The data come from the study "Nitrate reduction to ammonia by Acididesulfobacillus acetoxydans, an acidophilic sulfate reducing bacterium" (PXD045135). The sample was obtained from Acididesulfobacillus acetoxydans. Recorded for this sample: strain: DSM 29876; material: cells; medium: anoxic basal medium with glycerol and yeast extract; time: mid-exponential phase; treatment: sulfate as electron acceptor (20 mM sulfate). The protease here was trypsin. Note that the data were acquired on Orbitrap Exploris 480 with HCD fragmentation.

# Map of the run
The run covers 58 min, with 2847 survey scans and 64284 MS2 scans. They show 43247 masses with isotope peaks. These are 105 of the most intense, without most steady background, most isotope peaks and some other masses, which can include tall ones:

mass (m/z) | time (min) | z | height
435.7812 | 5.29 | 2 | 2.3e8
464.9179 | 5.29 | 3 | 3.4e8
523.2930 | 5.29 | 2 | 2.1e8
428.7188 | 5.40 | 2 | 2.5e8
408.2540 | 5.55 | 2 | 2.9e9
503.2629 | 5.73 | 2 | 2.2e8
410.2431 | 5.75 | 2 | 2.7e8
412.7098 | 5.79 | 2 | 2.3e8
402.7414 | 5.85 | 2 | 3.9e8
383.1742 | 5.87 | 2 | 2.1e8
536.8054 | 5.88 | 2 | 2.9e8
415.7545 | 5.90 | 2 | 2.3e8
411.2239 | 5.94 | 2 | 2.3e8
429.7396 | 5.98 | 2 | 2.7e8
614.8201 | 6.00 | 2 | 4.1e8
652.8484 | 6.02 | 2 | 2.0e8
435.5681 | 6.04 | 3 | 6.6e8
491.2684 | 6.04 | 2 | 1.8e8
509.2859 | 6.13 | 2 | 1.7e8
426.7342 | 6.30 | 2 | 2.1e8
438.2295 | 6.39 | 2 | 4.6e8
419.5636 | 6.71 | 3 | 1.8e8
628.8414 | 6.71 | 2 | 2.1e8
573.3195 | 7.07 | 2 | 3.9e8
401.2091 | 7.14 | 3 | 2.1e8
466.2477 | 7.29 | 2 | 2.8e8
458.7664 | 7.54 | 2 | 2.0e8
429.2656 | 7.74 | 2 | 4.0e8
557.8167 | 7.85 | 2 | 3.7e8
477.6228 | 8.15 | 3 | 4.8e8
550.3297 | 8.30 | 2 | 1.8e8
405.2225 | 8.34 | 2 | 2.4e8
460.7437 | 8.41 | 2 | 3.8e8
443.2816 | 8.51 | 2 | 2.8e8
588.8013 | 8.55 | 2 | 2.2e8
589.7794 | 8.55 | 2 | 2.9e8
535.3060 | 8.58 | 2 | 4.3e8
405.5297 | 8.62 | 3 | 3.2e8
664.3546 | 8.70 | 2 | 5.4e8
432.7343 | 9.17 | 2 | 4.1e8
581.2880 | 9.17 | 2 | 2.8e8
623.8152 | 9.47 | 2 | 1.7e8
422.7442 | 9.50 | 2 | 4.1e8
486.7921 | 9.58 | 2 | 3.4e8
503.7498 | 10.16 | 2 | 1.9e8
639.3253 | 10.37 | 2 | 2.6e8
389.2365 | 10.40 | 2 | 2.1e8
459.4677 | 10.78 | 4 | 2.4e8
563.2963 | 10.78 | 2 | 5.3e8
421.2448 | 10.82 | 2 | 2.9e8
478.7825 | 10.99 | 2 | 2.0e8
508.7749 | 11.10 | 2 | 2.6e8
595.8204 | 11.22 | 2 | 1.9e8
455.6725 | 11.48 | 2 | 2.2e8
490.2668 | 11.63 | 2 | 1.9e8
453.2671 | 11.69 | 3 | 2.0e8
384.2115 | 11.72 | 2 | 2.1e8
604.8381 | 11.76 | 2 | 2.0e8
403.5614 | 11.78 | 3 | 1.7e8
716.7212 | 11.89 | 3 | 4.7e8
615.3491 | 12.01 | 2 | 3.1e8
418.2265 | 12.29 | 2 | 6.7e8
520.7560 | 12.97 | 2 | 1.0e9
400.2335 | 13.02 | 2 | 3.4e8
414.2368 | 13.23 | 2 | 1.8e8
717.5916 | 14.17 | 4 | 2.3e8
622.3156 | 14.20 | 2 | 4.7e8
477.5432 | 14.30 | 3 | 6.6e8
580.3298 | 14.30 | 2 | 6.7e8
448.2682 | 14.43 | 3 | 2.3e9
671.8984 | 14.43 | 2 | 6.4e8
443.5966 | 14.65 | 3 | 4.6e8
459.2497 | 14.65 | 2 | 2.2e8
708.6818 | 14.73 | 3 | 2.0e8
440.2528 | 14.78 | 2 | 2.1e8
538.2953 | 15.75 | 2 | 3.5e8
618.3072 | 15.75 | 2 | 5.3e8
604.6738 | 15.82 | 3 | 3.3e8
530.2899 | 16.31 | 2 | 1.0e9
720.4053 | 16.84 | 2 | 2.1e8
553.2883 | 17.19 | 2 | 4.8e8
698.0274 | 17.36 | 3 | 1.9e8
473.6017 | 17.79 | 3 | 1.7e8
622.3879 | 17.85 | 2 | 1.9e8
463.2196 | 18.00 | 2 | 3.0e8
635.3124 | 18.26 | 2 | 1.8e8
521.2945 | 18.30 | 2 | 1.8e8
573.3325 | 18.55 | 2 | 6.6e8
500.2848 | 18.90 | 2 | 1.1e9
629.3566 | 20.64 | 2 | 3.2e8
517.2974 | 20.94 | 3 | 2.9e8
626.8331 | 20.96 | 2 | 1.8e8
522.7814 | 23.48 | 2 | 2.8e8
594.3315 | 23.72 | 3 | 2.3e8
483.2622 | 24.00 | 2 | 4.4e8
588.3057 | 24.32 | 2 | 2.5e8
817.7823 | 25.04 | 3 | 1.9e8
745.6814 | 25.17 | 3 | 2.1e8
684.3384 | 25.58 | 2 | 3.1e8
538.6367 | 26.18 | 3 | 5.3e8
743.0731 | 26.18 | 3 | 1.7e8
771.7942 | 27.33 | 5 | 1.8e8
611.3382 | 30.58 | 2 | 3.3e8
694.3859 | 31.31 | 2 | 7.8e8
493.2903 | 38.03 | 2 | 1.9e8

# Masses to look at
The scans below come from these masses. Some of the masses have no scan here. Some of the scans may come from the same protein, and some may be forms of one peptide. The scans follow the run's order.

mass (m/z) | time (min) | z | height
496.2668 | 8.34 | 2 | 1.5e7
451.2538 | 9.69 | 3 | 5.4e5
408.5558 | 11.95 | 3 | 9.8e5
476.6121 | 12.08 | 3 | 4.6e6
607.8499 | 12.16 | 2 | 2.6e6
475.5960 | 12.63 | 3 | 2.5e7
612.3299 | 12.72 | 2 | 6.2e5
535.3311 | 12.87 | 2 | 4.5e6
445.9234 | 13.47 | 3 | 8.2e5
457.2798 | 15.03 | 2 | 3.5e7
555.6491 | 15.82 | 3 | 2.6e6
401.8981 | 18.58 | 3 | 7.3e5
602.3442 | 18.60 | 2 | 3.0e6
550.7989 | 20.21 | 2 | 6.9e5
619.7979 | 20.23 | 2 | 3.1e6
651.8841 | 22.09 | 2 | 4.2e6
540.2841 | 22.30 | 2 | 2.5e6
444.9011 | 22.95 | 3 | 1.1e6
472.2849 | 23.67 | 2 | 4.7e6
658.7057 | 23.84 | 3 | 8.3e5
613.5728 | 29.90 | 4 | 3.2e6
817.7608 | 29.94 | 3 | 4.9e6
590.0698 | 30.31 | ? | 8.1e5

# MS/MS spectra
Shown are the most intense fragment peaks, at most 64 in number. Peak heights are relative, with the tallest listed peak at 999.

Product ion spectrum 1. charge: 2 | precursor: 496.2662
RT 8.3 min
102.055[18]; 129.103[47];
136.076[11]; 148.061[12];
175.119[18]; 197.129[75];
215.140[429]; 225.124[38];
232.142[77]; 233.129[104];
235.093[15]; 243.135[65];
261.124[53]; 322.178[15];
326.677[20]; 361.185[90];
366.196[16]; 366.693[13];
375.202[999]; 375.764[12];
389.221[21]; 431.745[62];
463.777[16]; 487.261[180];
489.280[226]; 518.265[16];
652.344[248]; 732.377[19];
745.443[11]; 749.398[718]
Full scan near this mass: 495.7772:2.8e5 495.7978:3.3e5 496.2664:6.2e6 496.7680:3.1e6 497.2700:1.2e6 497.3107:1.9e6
Putative IDs:
  ELPYKEGR	99%
Fragment matches:
  102.055 a1
  136.076 imm Y
  175.119 y1
  215.140 a2
  225.124 b2-H2O
  232.142 y2
  233.129 internal-PY-CO
  243.135 b2
  261.124 internal-PY
  322.178 b3-H2O
  326.677 y5++
  361.185 y3
  366.196 y6-H2O++
  366.693 y6-NH3++
  375.202 y6++
  389.221 internal-PYK
  431.745 y7++
  487.261 precursor-H2O++
  489.280 y4
  518.265 internal-PYKE
  652.344 y5
  732.377 y6-NH3
  749.398 y6

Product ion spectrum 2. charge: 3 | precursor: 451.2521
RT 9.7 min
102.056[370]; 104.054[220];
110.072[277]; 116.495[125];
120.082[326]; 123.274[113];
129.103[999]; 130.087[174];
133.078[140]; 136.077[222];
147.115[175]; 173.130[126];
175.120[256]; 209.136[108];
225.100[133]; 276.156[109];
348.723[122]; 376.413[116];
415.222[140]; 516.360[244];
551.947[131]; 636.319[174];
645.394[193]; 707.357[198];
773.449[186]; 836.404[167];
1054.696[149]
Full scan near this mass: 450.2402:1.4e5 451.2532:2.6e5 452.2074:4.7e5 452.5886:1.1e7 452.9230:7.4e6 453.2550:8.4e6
Putative IDs:
  KVM[Oxidation]GFGAEIQKK	90%
Fragment matches:
  102.056 imm E
  104.054 imm M
  120.082 imm F
  129.103 y1-H2O
  130.087 y1-NH3
  147.115 y1
  516.360 y4
  636.319 b6
  645.394 y5
  707.357 b7
  773.449 y7
  836.404 b8

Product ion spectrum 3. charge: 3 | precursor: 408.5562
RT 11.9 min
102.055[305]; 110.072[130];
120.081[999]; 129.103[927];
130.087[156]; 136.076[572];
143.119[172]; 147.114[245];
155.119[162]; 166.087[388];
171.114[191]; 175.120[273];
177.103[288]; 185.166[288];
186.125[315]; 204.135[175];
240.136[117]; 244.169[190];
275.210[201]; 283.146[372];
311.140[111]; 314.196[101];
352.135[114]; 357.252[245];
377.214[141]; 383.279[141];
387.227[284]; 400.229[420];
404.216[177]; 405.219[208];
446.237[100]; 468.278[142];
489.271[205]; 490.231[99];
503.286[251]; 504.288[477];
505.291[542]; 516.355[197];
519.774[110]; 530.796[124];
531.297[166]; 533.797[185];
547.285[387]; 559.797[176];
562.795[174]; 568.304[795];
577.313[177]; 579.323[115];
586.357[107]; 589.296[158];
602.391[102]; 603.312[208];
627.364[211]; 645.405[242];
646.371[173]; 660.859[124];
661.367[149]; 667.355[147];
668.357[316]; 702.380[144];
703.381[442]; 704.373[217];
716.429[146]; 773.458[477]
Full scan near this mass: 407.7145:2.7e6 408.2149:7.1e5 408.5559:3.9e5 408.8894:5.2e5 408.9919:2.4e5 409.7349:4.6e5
Relative to scan 2, this peptide measures about 128.09 Da lighter. Recurring here: scan 2's y1, y4, y5 and y7.
Putative IDs:
  VM[Oxidation]GFGAEIQKK	99%
Fragment matches:
  102.055 imm E
  120.081 imm F
  129.103 y1-H2O
  130.087 y1-NH3
  147.114 y1
  240.136 b3-CH4SO
  275.210 y2
  314.196 y5-H2O++
  352.135 internal-M[Oxidation]GF
  387.227 y7++
  489.271 y9++
  516.355 y4
  530.796 y10-CH4SO++
  562.795 y10++
  645.405 y5
  716.429 y6
  773.458 y7

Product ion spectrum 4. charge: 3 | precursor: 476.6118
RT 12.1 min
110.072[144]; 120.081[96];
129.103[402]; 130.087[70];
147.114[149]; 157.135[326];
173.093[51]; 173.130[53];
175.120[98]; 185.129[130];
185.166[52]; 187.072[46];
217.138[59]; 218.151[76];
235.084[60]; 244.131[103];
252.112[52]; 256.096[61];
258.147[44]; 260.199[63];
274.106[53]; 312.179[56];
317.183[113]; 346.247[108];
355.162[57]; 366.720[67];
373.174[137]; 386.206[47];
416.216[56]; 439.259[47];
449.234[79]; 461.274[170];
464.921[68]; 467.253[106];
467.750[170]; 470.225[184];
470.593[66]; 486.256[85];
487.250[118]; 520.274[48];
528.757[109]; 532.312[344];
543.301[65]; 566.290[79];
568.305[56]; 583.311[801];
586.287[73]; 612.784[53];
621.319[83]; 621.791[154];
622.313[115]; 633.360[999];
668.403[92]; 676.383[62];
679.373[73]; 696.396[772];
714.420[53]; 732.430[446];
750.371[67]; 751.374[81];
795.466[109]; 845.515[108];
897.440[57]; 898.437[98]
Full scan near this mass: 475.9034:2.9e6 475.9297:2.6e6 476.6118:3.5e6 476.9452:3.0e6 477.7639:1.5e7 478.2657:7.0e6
Putative IDs:
  KEDPLLVTADKAK	99%
Fragment matches:
  129.103 y1-H2O
  130.087 y1-NH3
  147.114 y1
  173.093 internal-TA
  187.072 internal-AD
  218.151 y2
  244.131 internal-DK
  258.147 b2
  317.183 y6++
  346.247 y3
  355.162 b3-H2O
  366.720 y7++
  373.174 b3
  386.206 internal-ADKA
  416.216 internal-TADK
  439.259 internal-DPLL
  461.274 y4
  470.225 b4
  532.312 y5
  566.290 b5-NH3
  583.311 b5
  633.360 y6
  668.403 a6
  679.373 b6-NH3
  696.396 b6
  714.420 y7-H2O
  732.430 y7
  795.466 b7
  845.515 y8

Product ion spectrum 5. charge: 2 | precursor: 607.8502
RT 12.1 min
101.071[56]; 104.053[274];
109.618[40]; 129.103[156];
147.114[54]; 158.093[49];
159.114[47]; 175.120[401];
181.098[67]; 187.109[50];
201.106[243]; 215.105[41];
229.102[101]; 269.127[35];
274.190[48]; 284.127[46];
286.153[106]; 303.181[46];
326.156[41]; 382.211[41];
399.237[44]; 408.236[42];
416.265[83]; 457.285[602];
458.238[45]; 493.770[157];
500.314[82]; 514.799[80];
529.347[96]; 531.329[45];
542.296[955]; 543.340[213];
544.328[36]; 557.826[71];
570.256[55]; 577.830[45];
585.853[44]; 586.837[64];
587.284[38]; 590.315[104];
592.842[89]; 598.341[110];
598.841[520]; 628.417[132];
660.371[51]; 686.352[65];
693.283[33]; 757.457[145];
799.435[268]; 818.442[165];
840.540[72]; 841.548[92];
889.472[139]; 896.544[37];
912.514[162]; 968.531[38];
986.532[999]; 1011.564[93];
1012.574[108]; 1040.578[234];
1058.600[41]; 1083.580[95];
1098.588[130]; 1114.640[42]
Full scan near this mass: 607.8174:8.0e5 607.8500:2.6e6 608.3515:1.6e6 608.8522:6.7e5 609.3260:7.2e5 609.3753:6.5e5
Putative IDs:
  VSDREVILQR	99%
Fragment matches:
  101.071 imm Q
  158.093 y1-NH3
  159.114 a2
  175.120 y1
  187.109 b2
  284.127 b3-H2O
  286.153 y2-NH3
  303.181 y2
  399.237 y3-NH3
  416.265 y3
  457.285 y7++
  458.238 b4
  514.799 y8++
  529.347 y4
  570.256 b5-NH3
  587.284 b5
  598.841 precursor-H2O++
  628.417 y5
  686.352 b6
  757.457 y6
  799.435 b7
  896.544 y7-NH3
  912.514 b8
  1011.564 y8-NH3
  1012.574 y8-NH3 isotope
  1040.578 b9
  1098.588 y9-NH3
Looks chimeric with: MPPASAEGTVVR, 2+, precursor 607.82. Ions: b2 229.102, y2 274.190, b3 326.156, y5 531.329, y6 660.371, y8 818.442, y10 986.532, y11 1083.580

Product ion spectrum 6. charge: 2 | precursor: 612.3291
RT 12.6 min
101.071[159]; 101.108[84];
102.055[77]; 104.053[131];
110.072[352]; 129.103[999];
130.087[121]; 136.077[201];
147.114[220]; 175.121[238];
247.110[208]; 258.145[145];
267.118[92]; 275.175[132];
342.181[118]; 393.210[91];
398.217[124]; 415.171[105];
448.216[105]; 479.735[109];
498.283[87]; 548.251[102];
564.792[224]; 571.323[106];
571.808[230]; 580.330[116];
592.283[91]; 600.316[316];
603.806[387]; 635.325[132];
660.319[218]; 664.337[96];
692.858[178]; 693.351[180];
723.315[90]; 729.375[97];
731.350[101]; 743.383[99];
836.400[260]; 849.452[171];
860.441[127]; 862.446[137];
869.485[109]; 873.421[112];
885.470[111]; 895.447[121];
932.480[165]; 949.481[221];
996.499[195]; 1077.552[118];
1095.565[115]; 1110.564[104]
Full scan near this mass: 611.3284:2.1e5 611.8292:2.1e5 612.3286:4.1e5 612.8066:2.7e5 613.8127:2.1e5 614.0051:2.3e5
Putative IDs:
  KVM[Oxidation]GFGAEIQK	99%
Fragment matches:
  101.071 imm Q
  101.108 a1
  102.055 imm E
  104.053 imm M
  129.103 y1-H2O
  130.087 y1-NH3
  147.114 y1
  258.145 y2-NH3
  275.175 y2
  571.323 y5-NH3
  580.330 precursor-CH4SO++
  603.806 precursor-NH3++
  836.400 b8
  849.452 y8
  932.480 b9-NH3
  949.481 b9
  996.499 y9
  1077.552 b10
  1095.565 y10

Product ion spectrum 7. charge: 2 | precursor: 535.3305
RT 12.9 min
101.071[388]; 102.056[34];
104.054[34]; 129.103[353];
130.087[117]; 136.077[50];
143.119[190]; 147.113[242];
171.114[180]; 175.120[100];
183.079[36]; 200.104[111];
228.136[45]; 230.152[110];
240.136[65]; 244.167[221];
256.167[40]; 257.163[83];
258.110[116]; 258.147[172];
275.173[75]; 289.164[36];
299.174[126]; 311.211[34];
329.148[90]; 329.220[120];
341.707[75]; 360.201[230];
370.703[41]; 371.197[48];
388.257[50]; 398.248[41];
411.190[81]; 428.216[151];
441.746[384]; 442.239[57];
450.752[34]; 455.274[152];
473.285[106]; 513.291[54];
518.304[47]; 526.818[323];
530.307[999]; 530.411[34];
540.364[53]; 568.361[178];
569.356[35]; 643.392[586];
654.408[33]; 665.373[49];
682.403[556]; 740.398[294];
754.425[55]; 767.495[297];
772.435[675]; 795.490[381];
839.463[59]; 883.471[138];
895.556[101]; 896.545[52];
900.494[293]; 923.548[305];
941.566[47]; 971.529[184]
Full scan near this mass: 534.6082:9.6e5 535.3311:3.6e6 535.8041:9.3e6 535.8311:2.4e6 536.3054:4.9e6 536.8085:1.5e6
Putative IDs:
  RLANLNLQK	99%
Fragment matches:
  101.071 imm Q
  129.103 y1-H2O
  130.087 y1-NH3
  147.113 y1
  257.163 y2-H2O
  258.147 y2-NH3
  275.173 y2
  299.174 internal-LAN
  341.707 b6++
  388.257 y3
  398.248 b7++
  455.274 b4
  526.818 precursor-NH3++
  540.364 a5
  568.361 b5
  654.408 a6
  665.373 b6-NH3
  682.403 b6
  767.495 a7
  795.490 b7
  895.556 a8
  923.548 b8

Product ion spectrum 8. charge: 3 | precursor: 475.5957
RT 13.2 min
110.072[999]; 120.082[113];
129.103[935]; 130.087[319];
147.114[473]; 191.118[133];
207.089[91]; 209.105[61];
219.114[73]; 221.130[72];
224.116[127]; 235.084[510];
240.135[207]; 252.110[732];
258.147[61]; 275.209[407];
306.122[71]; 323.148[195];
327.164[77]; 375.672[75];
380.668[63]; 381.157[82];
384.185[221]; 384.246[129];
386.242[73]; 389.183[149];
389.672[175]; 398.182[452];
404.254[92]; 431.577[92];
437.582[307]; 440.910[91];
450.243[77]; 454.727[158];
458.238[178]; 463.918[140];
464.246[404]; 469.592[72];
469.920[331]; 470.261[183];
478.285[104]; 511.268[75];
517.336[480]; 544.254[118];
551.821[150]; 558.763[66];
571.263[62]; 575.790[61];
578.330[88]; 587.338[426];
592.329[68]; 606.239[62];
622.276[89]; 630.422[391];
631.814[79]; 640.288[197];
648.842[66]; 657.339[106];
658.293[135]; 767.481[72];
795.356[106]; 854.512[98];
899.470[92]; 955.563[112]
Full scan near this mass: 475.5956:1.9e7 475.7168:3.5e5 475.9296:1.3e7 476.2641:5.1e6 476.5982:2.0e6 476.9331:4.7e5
Putative IDs:
  NHAFTSHILEKK	99%
Fragment matches:
  110.072 imm H
  120.082 imm F
  129.103 y1-H2O
  130.087 y1-NH3
  147.114 y1
  191.118 internal-AF-CO
  209.105 internal-HA
  219.114 internal-AF
  224.116 a2
  235.084 b2-NH3
  240.135 internal-EK-H2O
  252.110 b2
  258.147 internal-EK
  275.209 y2
  306.122 b3-NH3
  323.148 b3
  384.246 y6++
  386.242 y3-H2O
  389.672 b7-NH3++
  398.182 b7++
  404.254 y3
  437.582 y11+++
  454.727 b8++
  469.592 precursor-H2O+++
  469.920 precursor-NH3+++
  478.285 y8++
  511.268 b9++
  517.336 y4
  551.821 y9++
  571.263 b5
  575.790 b10++
  578.330 y10-H2O++
  587.338 y10++
  630.422 y5
  640.288 b6-H2O
  658.293 b6
  767.481 y6
  795.356 b7
  854.512 y7
  955.563 y8

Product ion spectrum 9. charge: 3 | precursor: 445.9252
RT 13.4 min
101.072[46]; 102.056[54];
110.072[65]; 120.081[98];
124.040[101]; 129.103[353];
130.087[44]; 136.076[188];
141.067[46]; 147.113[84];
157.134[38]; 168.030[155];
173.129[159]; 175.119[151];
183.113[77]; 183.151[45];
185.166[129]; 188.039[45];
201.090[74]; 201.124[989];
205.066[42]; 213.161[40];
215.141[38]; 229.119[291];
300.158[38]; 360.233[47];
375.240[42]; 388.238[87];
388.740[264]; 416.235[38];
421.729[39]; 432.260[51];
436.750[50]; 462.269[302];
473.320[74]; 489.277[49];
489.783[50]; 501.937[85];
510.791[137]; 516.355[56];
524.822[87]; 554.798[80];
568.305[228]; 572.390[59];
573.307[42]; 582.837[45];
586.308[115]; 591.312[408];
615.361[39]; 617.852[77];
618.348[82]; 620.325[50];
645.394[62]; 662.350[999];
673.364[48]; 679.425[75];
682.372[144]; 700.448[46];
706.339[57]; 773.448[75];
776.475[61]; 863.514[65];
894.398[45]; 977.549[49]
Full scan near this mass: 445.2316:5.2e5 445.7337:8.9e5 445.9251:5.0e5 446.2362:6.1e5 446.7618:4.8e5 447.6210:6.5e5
Compared with scan 2, the neutral mass is about 15.98 Da lighter. Recurring here: that scan's y1, y4, y5 and y7. Moved by the same mass: that scan's b6 to 620.325.
Putative IDs:
  KVMGFGAEIQKK	90%
Fragment matches:
  101.072 imm Q
  102.056 imm E
  120.081 imm F
  129.103 y1-H2O
  130.087 y1-NH3
  147.113 y1
  388.238 a4
  416.235 b4
  489.277 y9++
  489.783 y9++ isotope
  516.355 y4
  554.798 y10++
  620.325 b6
  645.394 y5
  773.448 y7
  977.549 y9

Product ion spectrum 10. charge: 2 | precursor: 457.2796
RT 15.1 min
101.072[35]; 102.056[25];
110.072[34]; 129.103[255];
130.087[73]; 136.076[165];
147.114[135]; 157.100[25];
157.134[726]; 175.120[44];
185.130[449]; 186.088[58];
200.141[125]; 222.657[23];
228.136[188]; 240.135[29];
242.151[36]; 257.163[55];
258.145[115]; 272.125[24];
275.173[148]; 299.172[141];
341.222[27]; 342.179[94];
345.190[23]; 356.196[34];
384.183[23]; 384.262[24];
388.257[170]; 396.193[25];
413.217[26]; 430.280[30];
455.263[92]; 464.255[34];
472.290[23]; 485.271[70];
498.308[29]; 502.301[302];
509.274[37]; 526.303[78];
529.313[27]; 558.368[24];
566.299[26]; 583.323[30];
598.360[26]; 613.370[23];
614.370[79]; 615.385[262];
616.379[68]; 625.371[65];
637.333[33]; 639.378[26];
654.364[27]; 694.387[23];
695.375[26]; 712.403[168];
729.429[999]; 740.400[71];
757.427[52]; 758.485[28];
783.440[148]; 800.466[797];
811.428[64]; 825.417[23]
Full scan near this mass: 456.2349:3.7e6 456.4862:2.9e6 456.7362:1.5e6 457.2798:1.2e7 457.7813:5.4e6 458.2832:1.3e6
Compared with scan 7, the neutral mass is about 156.10 Da lighter. Recurring here: scan 7's y1, y2 and y3. Moved by the same mass: scan 7's b4 to 299.172 (b3 here), b6 to 526.303 (b5 here).
Putative IDs:
  LANLNLQK	99%
Fragment matches:
  101.072 imm Q
  129.103 y1-H2O
  130.087 y1-NH3
  147.114 y1
  157.134 a2
  185.130 b2
  186.088 internal-AN
  200.141 internal-NL-CO
  228.136 internal-NL
  242.151 internal-LQ
  257.163 y2-H2O
  258.145 y2-NH3
  275.173 y2
  299.172 b3
  341.222 internal-LNL
  342.179 internal-NLN
  356.196 internal-NLQ
  388.257 y3
  413.217 internal-ANLN
  455.263 internal-NLNL
  485.271 y4-NH3
  498.308 a5
  502.301 y4
  509.274 b5-NH3
  526.303 b5
  598.360 y5-NH3
  615.385 y5
  712.403 y6-NH3
  729.429 y6
  783.440 y7-NH3
  800.466 y7

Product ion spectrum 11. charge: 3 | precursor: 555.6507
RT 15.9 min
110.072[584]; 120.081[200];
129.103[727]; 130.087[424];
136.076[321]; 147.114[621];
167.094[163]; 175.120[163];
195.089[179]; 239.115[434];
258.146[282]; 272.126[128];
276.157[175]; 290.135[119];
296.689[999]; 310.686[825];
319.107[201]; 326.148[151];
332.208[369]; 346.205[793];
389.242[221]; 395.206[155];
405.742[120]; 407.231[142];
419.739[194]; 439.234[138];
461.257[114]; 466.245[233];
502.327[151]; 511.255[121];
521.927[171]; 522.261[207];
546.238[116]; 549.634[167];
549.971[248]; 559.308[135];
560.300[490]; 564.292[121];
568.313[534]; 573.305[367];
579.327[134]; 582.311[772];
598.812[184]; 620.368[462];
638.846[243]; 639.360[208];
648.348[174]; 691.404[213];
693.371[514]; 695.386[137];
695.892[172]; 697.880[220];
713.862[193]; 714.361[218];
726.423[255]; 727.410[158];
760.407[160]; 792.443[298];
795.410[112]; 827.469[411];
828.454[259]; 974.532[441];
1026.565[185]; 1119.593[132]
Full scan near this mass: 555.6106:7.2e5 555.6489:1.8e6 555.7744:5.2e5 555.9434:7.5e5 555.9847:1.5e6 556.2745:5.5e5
Putative IDs:
  IVRNHAFTSHILEK	99%
Fragment matches:
  110.072 imm H
  120.081 imm F
  129.103 y1-H2O
  130.087 y1-NH3
  147.114 y1
  258.146 y2-H2O
  276.157 y2
  310.686 b5++
  326.148 internal-TSH
  346.205 b6++
  389.242 y3
  419.739 b7++
  439.234 internal-TSHI
  461.257 b8-H2O++
  502.327 y4
  549.971 precursor-NH3+++
  573.305 b10-H2O++
  582.311 b10++
  620.368 b5
  638.846 b11++
  691.404 b6
  726.423 y6
  827.469 y7
  974.532 y8
  1026.565 b9
Looks chimeric with: GNM[Oxidation]VNLAGYR, 2+, precursor 555.77. Ions: y1 175.120, b3 319.107, y3 395.206, y4 466.245, y5 579.327, y6 693.371, y7 792.443

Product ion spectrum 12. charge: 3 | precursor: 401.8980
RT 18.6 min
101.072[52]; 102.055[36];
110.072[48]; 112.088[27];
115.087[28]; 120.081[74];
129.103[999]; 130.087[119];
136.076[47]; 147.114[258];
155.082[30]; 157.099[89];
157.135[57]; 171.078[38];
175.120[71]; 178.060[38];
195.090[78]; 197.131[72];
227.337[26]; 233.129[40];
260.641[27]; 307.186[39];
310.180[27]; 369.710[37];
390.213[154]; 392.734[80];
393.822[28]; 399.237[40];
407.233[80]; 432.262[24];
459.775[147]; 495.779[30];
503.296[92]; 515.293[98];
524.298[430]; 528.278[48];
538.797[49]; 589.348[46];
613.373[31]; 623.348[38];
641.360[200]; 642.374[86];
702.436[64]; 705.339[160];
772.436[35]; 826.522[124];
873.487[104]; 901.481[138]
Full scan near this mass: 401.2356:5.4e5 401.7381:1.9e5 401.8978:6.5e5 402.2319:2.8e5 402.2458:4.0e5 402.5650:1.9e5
Putative IDs:
  GVEIRELPYK	98%
Fragment matches:
  102.055 imm E
  112.088 imm R-NH3
  129.103 a2
  130.087 y1-NH3
  136.076 imm Y
  147.114 y1
  157.099 b2
  310.180 y2
  390.213 y3-NH3
  399.237 b7++
  407.233 y3
  459.775 y7++
  503.296 y4-NH3
  515.293 y8-H2O++
  524.298 y8++

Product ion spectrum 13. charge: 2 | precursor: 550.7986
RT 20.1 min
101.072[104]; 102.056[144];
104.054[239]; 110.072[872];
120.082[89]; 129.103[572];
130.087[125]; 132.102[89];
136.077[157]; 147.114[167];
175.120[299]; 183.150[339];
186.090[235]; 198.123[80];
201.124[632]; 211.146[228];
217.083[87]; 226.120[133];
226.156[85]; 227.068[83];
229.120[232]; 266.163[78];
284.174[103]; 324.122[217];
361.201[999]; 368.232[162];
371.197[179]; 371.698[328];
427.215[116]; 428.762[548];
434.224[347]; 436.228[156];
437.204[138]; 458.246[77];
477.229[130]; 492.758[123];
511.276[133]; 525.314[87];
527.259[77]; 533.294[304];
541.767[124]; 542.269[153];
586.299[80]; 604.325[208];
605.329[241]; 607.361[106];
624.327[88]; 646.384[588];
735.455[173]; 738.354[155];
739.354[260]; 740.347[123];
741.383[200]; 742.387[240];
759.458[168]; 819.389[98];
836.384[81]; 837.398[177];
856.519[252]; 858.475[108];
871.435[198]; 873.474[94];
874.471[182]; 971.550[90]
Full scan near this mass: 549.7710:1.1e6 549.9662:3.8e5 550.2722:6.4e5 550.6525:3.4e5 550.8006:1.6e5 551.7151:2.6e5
Putative IDs:
  EDPLLVTADK	99%
Fragment matches:
  102.056 a1
  129.103 y1-H2O
  130.087 y1-NH3
  147.114 y1
  217.083 a2
  227.068 b2-H2O
  324.122 b3-H2O
  428.762 y8++
  434.224 y4
  437.204 b4-H2O
  533.294 y5
  646.384 y6
  759.458 y7
  856.519 y8
  971.550 y9

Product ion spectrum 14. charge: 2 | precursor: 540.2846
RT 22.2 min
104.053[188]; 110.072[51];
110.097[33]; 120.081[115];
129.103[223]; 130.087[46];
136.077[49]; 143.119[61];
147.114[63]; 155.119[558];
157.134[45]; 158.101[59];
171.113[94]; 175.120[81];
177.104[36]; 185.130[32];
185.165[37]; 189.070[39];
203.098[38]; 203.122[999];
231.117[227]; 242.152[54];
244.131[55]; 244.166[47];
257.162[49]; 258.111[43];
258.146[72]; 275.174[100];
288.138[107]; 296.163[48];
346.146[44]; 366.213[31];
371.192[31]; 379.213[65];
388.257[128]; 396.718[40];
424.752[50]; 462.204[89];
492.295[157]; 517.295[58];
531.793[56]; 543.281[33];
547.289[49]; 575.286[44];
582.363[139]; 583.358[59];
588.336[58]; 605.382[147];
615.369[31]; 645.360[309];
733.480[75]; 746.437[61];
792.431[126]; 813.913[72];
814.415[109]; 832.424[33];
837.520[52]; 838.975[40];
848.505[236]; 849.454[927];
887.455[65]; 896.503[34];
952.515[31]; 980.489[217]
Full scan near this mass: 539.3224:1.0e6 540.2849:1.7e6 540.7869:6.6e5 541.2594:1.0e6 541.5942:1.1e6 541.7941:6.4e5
Compared with scan 6, the neutral mass is about 144.09 Da lighter. Shared peaks include that scan's y1, y2 and y8.
Putative IDs:
  VMGFGAEIQK	99%
Fragment matches:
  104.053 imm M
  120.081 imm F
  129.103 y1-H2O
  130.087 y1-NH3
  147.114 y1
  189.070 internal-MG
  203.122 a2
  231.117 b2
  242.152 internal-IQ
  257.162 y2-H2O
  258.111 internal-GAE
  258.146 y2-NH3
  275.174 y2
  288.138 b3
  371.192 internal-EIQ
  388.257 y3
  396.718 y7++
  517.295 y4
  588.336 y5
  645.360 y6
  792.431 y7
  832.424 y8-NH3
  849.454 y8
  980.489 y9
Looks chimeric with: MVDKIIGFR, 2+, precursor 539.81. Ions: y1 175.120, b3 346.146, y3 379.213, y4 492.295, y5 605.382, y6 733.480, y7 848.505

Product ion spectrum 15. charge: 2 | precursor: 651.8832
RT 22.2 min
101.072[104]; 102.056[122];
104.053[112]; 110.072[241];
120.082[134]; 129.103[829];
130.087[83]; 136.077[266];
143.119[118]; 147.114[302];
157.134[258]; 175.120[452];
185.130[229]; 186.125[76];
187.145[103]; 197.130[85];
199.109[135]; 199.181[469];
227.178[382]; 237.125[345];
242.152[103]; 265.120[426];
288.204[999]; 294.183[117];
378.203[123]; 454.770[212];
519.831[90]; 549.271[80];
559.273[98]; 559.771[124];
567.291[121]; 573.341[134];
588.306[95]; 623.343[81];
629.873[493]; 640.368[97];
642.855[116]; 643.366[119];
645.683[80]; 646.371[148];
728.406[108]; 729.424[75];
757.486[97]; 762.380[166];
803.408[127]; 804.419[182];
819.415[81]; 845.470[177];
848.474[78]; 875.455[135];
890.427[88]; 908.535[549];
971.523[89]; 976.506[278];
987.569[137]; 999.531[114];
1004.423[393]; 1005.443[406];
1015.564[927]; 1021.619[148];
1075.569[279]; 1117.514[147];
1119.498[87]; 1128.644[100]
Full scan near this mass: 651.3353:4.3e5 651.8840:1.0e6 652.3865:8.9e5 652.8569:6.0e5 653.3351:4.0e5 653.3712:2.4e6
Putative IDs:
  TYLPVRGVEIR	99%
Fragment matches:
  102.056 imm E
  136.077 imm Y
  175.120 y1
  237.125 a2
  265.120 b2
  288.204 y2
  378.203 b3
  454.770 y8-NH3++
  519.831 y9++
  573.341 y5
  643.366 precursor-NH3++
  908.535 y8-NH3
  987.569 a9
  1015.564 b9
  1021.619 y9-NH3
  1128.644 b10

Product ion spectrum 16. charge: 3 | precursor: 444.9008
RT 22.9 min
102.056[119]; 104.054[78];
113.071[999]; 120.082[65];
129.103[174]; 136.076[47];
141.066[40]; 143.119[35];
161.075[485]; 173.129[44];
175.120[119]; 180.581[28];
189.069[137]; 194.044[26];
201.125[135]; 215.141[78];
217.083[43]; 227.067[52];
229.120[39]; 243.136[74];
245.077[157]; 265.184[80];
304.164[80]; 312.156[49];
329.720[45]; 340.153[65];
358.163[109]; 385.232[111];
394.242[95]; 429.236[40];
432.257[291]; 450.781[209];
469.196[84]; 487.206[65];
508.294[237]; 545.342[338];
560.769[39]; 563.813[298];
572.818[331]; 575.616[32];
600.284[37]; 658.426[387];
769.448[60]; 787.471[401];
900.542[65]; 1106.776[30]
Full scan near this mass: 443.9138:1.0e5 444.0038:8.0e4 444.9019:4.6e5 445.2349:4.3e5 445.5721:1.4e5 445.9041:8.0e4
Putative IDs:
  GMEDIELIKER	99%
Fragment matches:
  102.056 imm E
  104.054 imm M
  161.075 a2
  175.120 y1
  189.069 b2
  201.125 internal-DI-CO
  215.141 internal-IE-CO
  217.083 internal-ED-CO
  227.067 internal-ED-H2O
  229.120 internal-DI
  243.136 internal-IE
  245.077 internal-ED
  304.164 y2
  329.720 y5++
  340.153 internal-EDI-H2O
  358.163 internal-EDI
  385.232 y6-H2O++
  394.242 y6++
  432.257 y3
  450.781 y7++
  487.206 internal-EDIE
  508.294 y8++
  545.342 y4
  563.813 y9-H2O++
  572.818 y9++
  658.426 y5
  787.471 y6
  900.542 y7

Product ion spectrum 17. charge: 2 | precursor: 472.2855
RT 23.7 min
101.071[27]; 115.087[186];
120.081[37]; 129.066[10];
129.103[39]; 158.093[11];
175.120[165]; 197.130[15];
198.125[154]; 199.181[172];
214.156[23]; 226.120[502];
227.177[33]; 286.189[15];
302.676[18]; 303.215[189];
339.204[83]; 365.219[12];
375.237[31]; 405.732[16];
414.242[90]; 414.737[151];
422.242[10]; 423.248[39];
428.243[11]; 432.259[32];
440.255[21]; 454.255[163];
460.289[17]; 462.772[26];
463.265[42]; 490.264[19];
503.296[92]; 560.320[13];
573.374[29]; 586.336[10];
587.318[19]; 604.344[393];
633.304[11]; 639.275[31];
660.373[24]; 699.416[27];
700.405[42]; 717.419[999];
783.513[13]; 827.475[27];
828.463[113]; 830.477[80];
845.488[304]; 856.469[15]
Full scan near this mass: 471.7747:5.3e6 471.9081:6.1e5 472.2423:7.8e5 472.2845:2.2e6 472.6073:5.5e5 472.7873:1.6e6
Putative IDs:
  IIGGLDLSR	90%
Fragment matches:
  158.093 y1-NH3
  175.120 y1
  199.181 a2
  227.177 b2
  375.237 y3
  490.264 y4
  660.373 y6
  830.477 y8

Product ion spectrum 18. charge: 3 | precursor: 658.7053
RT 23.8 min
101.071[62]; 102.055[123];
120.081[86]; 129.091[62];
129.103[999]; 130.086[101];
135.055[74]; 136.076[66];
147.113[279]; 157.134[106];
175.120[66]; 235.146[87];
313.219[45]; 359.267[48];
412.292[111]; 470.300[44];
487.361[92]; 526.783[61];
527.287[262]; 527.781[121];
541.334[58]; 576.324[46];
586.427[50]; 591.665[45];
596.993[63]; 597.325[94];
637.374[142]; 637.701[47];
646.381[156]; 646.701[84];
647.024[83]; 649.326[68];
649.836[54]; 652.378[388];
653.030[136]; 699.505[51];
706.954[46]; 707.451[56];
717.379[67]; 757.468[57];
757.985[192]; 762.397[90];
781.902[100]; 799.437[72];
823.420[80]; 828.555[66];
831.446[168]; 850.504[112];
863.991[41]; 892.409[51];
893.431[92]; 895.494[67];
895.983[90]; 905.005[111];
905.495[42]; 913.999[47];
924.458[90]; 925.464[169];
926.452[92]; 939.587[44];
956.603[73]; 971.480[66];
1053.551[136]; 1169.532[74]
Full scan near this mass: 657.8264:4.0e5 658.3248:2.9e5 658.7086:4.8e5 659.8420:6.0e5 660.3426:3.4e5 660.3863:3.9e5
Putative IDs:
  ALKVEGGM[Oxidation]SEQELVKLVK	99%
Fragment matches:
  101.071 imm Q
  102.055 imm E
  129.103 y1-H2O
  130.086 y1-NH3
  147.113 y1
  157.134 a2
  313.219 b3
  359.267 y3
  412.292 b4
  470.300 y8-NH3++
  487.361 y4
  541.334 b5
  586.427 y5
  597.325 y16+++
  637.374 b7-H2O
  653.030 precursor-NH3+++
  699.505 y6
  717.379 y13++
  781.902 y14++
  828.555 y7
  831.446 y15++
  895.494 y16++
  905.495 b17-H2O++
  939.587 y8-NH3
  956.603 y8

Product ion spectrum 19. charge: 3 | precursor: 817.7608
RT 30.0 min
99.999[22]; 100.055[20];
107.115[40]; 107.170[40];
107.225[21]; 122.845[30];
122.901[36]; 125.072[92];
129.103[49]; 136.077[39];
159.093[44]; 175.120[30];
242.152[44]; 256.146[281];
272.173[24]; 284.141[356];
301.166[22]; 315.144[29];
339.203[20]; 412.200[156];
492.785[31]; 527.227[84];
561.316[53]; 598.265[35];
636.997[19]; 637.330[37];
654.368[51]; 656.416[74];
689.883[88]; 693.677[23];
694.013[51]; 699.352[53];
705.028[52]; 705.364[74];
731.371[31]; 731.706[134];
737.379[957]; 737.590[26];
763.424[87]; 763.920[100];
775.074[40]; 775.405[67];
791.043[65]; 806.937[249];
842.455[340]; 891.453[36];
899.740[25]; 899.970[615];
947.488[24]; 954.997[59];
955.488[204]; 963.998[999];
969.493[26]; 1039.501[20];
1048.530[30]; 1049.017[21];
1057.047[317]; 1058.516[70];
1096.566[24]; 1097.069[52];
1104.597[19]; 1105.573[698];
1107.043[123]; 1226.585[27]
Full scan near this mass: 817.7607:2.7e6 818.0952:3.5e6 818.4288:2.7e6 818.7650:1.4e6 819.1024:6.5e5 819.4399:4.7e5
Putative IDs:
  AGIPWQDASFASVHGRDLASLPR	99%
Fragment matches:
  159.093 imm W
  175.120 y1
  242.152 b3
  256.146 internal-PW-CO
  272.173 y2
  284.141 internal-PW
  339.203 b4
  412.200 internal-PWQ
  492.785 y9++
  527.227 internal-PWQD
  561.316 y10++
  598.265 internal-PWQDA
  654.368 y12++
  656.416 y6
  689.883 y13++
  737.379 y20+++
  763.424 y14++
  763.920 y14++ isotope
  775.074 y21+++
  775.405 y21+++ isotope
  806.937 y15++
  842.455 y16++
  891.453 y17-NH3++
  899.970 y17++
  954.997 y18-H2O++
  955.488 y18-NH3++
  963.998 y18++
  1048.530 y19-NH3++
  1057.047 y19++
  1096.566 y20-H2O++
  1097.069 y20-H2O++ isotope
  1104.597 y10-NH3
  1105.573 y20++

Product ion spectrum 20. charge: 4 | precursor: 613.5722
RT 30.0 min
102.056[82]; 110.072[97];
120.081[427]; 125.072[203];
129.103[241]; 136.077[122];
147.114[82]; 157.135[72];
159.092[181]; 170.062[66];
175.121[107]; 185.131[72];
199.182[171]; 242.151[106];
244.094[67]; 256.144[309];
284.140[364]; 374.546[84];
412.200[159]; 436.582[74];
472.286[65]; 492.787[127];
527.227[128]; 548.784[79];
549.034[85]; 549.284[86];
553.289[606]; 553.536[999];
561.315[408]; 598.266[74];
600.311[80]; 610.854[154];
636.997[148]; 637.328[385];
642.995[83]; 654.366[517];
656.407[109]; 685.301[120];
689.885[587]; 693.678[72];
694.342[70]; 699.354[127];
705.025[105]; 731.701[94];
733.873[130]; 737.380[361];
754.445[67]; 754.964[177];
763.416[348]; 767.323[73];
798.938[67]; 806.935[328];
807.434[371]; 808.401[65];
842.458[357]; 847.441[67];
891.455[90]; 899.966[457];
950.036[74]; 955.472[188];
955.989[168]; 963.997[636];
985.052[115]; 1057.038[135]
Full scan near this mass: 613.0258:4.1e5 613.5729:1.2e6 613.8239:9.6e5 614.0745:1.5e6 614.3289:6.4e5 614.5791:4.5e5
The same neutral mass as scan 19, in a different charge state and at about the same time. Shared peaks include scan 19's y13++, y14++, y15++, y16++, y17++, y18++, y19++ and y20+++.
Putative IDs:
  AGIPWQDASFASVHGRDLASLPR	99%
Fragment matches:
  110.072 imm H
  120.081 imm F
  157.135 internal-LA-CO
  159.092 imm W
  175.121 y1
  185.131 internal-LA
  242.151 b3
  244.094 internal-QD
  256.144 internal-PW-CO
  284.140 internal-PW
  374.546 y10+++
  412.200 internal-PWQ
  436.582 y12+++
  472.286 y4
  492.787 y9++
  527.227 internal-PWQD
  553.289 y20++++
  553.536 y20++++ isotope
  561.315 y10++
  598.266 internal-PWQDA
  600.311 y17+++
  610.854 y11++
  642.995 y18+++
  654.366 y12++
  656.407 y6
  685.301 internal-PWQDAS
  689.885 y13++
  705.025 y19+++
  737.380 y20+++
  763.416 y14++
  806.935 y15++
  807.434 y15++ isotope
  842.458 y16++
  891.455 y17-NH3++
  899.966 y17++
  955.472 y18-NH3++
  963.997 y18++
  1057.038 y19++

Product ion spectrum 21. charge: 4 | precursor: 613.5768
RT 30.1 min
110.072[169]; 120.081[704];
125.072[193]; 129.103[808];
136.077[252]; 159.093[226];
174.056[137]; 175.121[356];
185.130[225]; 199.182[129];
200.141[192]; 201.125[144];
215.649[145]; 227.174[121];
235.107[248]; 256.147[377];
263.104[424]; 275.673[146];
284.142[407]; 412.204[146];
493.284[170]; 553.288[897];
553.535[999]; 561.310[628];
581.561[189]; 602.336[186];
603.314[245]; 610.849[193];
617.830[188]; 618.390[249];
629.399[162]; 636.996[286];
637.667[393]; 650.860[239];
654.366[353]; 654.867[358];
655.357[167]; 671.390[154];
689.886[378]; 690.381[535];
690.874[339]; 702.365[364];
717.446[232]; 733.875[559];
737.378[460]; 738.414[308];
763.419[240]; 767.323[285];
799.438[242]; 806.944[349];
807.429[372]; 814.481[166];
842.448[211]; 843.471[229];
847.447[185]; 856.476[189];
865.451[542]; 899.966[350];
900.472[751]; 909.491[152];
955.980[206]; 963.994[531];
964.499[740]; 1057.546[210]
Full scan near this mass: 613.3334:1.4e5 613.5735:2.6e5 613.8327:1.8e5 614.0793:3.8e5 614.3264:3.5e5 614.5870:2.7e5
The same neutral mass as scan 19, at another charge and at about the same time. Shared peaks include that scan's y12++, y13++, y14++, y15++, y16++, y17++, y18++ and y20+++.
Putative IDs:
  AGIPWQDASFASVHGRDLASLPR	90%
Fragment matches:
  110.072 imm H
  120.081 imm F
  159.093 imm W
  175.121 y1
  553.288 y20++++
  553.535 y20++++ isotope
  561.310 y10++
  581.561 y21++++
  602.336 y11-NH3++
  610.849 y11++
  654.366 y12++
  654.867 y12++ isotope
  689.886 y13++
  737.378 y20+++
  763.419 y14++
  806.944 y15++
  842.448 y16++
  899.966 y17++
  900.472 y17++ isotope
  963.994 y18++
  964.499 y18++ isotope

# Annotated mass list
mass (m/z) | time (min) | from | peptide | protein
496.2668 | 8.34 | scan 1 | ELPYKEGR | gcvPA
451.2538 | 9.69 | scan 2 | KVM[Oxidation]GFGAEIQKK | clpX
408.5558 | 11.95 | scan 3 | VM[Oxidation]GFGAEIQKK | clpX
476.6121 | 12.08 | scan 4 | KEDPLLVTADKAK | clpX
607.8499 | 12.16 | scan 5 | VSDREVILQR | Uroporphyrinogen decarboxylase (A0A8S0W2S8)
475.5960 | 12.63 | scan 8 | NHAFTSHILEKK | rpmI
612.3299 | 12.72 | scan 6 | KVM[Oxidation]GFGAEIQK | clpX
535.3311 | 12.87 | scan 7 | RLANLNLQK | gcvPA
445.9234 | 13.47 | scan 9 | KVMGFGAEIQKK | clpX
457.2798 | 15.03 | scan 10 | LANLNLQK | gcvPA
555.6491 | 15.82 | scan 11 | IVRNHAFTSHILEK | rpmI
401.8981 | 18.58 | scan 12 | GVEIRELPYK | gcvPA
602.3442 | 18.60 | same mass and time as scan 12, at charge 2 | GVEIRELPYK | gcvPA
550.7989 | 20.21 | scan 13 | EDPLLVTADK | clpX
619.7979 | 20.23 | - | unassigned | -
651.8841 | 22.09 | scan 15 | TYLPVRGVEIR | gcvPA
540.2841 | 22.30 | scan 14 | VMGFGAEIQK | clpX
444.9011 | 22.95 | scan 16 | GMEDIELIKER | Uroporphyrinogen decarboxylase (A0A8S0W2S8)
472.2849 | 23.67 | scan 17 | IIGGLDLSR | gcvPA
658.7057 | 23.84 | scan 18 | ALKVEGGM[Oxidation]SEQELVKLVK | gcvPA
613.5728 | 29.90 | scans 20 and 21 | AGIPWQDASFASVHGRDLASLPR | Cobalt-precorrin-7 (C15)-methyltransferase [decarboxylating]/trimethylsulfonium-tetrahydrofolate N-methyltransferase (A0A8S0WGH9)
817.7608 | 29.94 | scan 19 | AGIPWQDASFASVHGRDLASLPR | Cobalt-precorrin-7 (C15)-methyltransferase [decarboxylating]/trimethylsulfonium-tetrahydrofolate N-methyltransferase (A0A8S0WGH9)
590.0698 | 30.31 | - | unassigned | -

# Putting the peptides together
- Scans 1, 7, 10, 12, 15, 17 and 18: 7 peptides of Probable glycine dehydrogenase (decarboxylating) subunit 1 (gcvPA, A0A8S0WHQ8). These scans cover residues 36-53, 169-187, 348-356 and 402-410 of its 443 residues.
- Scans 2, 3, 4, 6, 9, 13 and 14: 6 peptides of ATP-dependent Clp protease ATP-binding subunit ClpX (clpX, A0A8S0WKL2). These scans cover residues 262-273 and 401-413 of its 421 residues.
- Scans 5 and 16: 2 peptides of Uroporphyrinogen decarboxylase (DEACI_1611, A0A8S0W2S8). These scans cover residues 42-51 and 273-283 of its 354 residues.
- Scans 8 and 11: 2 peptides of Large ribosomal subunit protein bL35 (rpmI, A0A8S0XV25). These scans cover residues 22-36 of its 65 residues.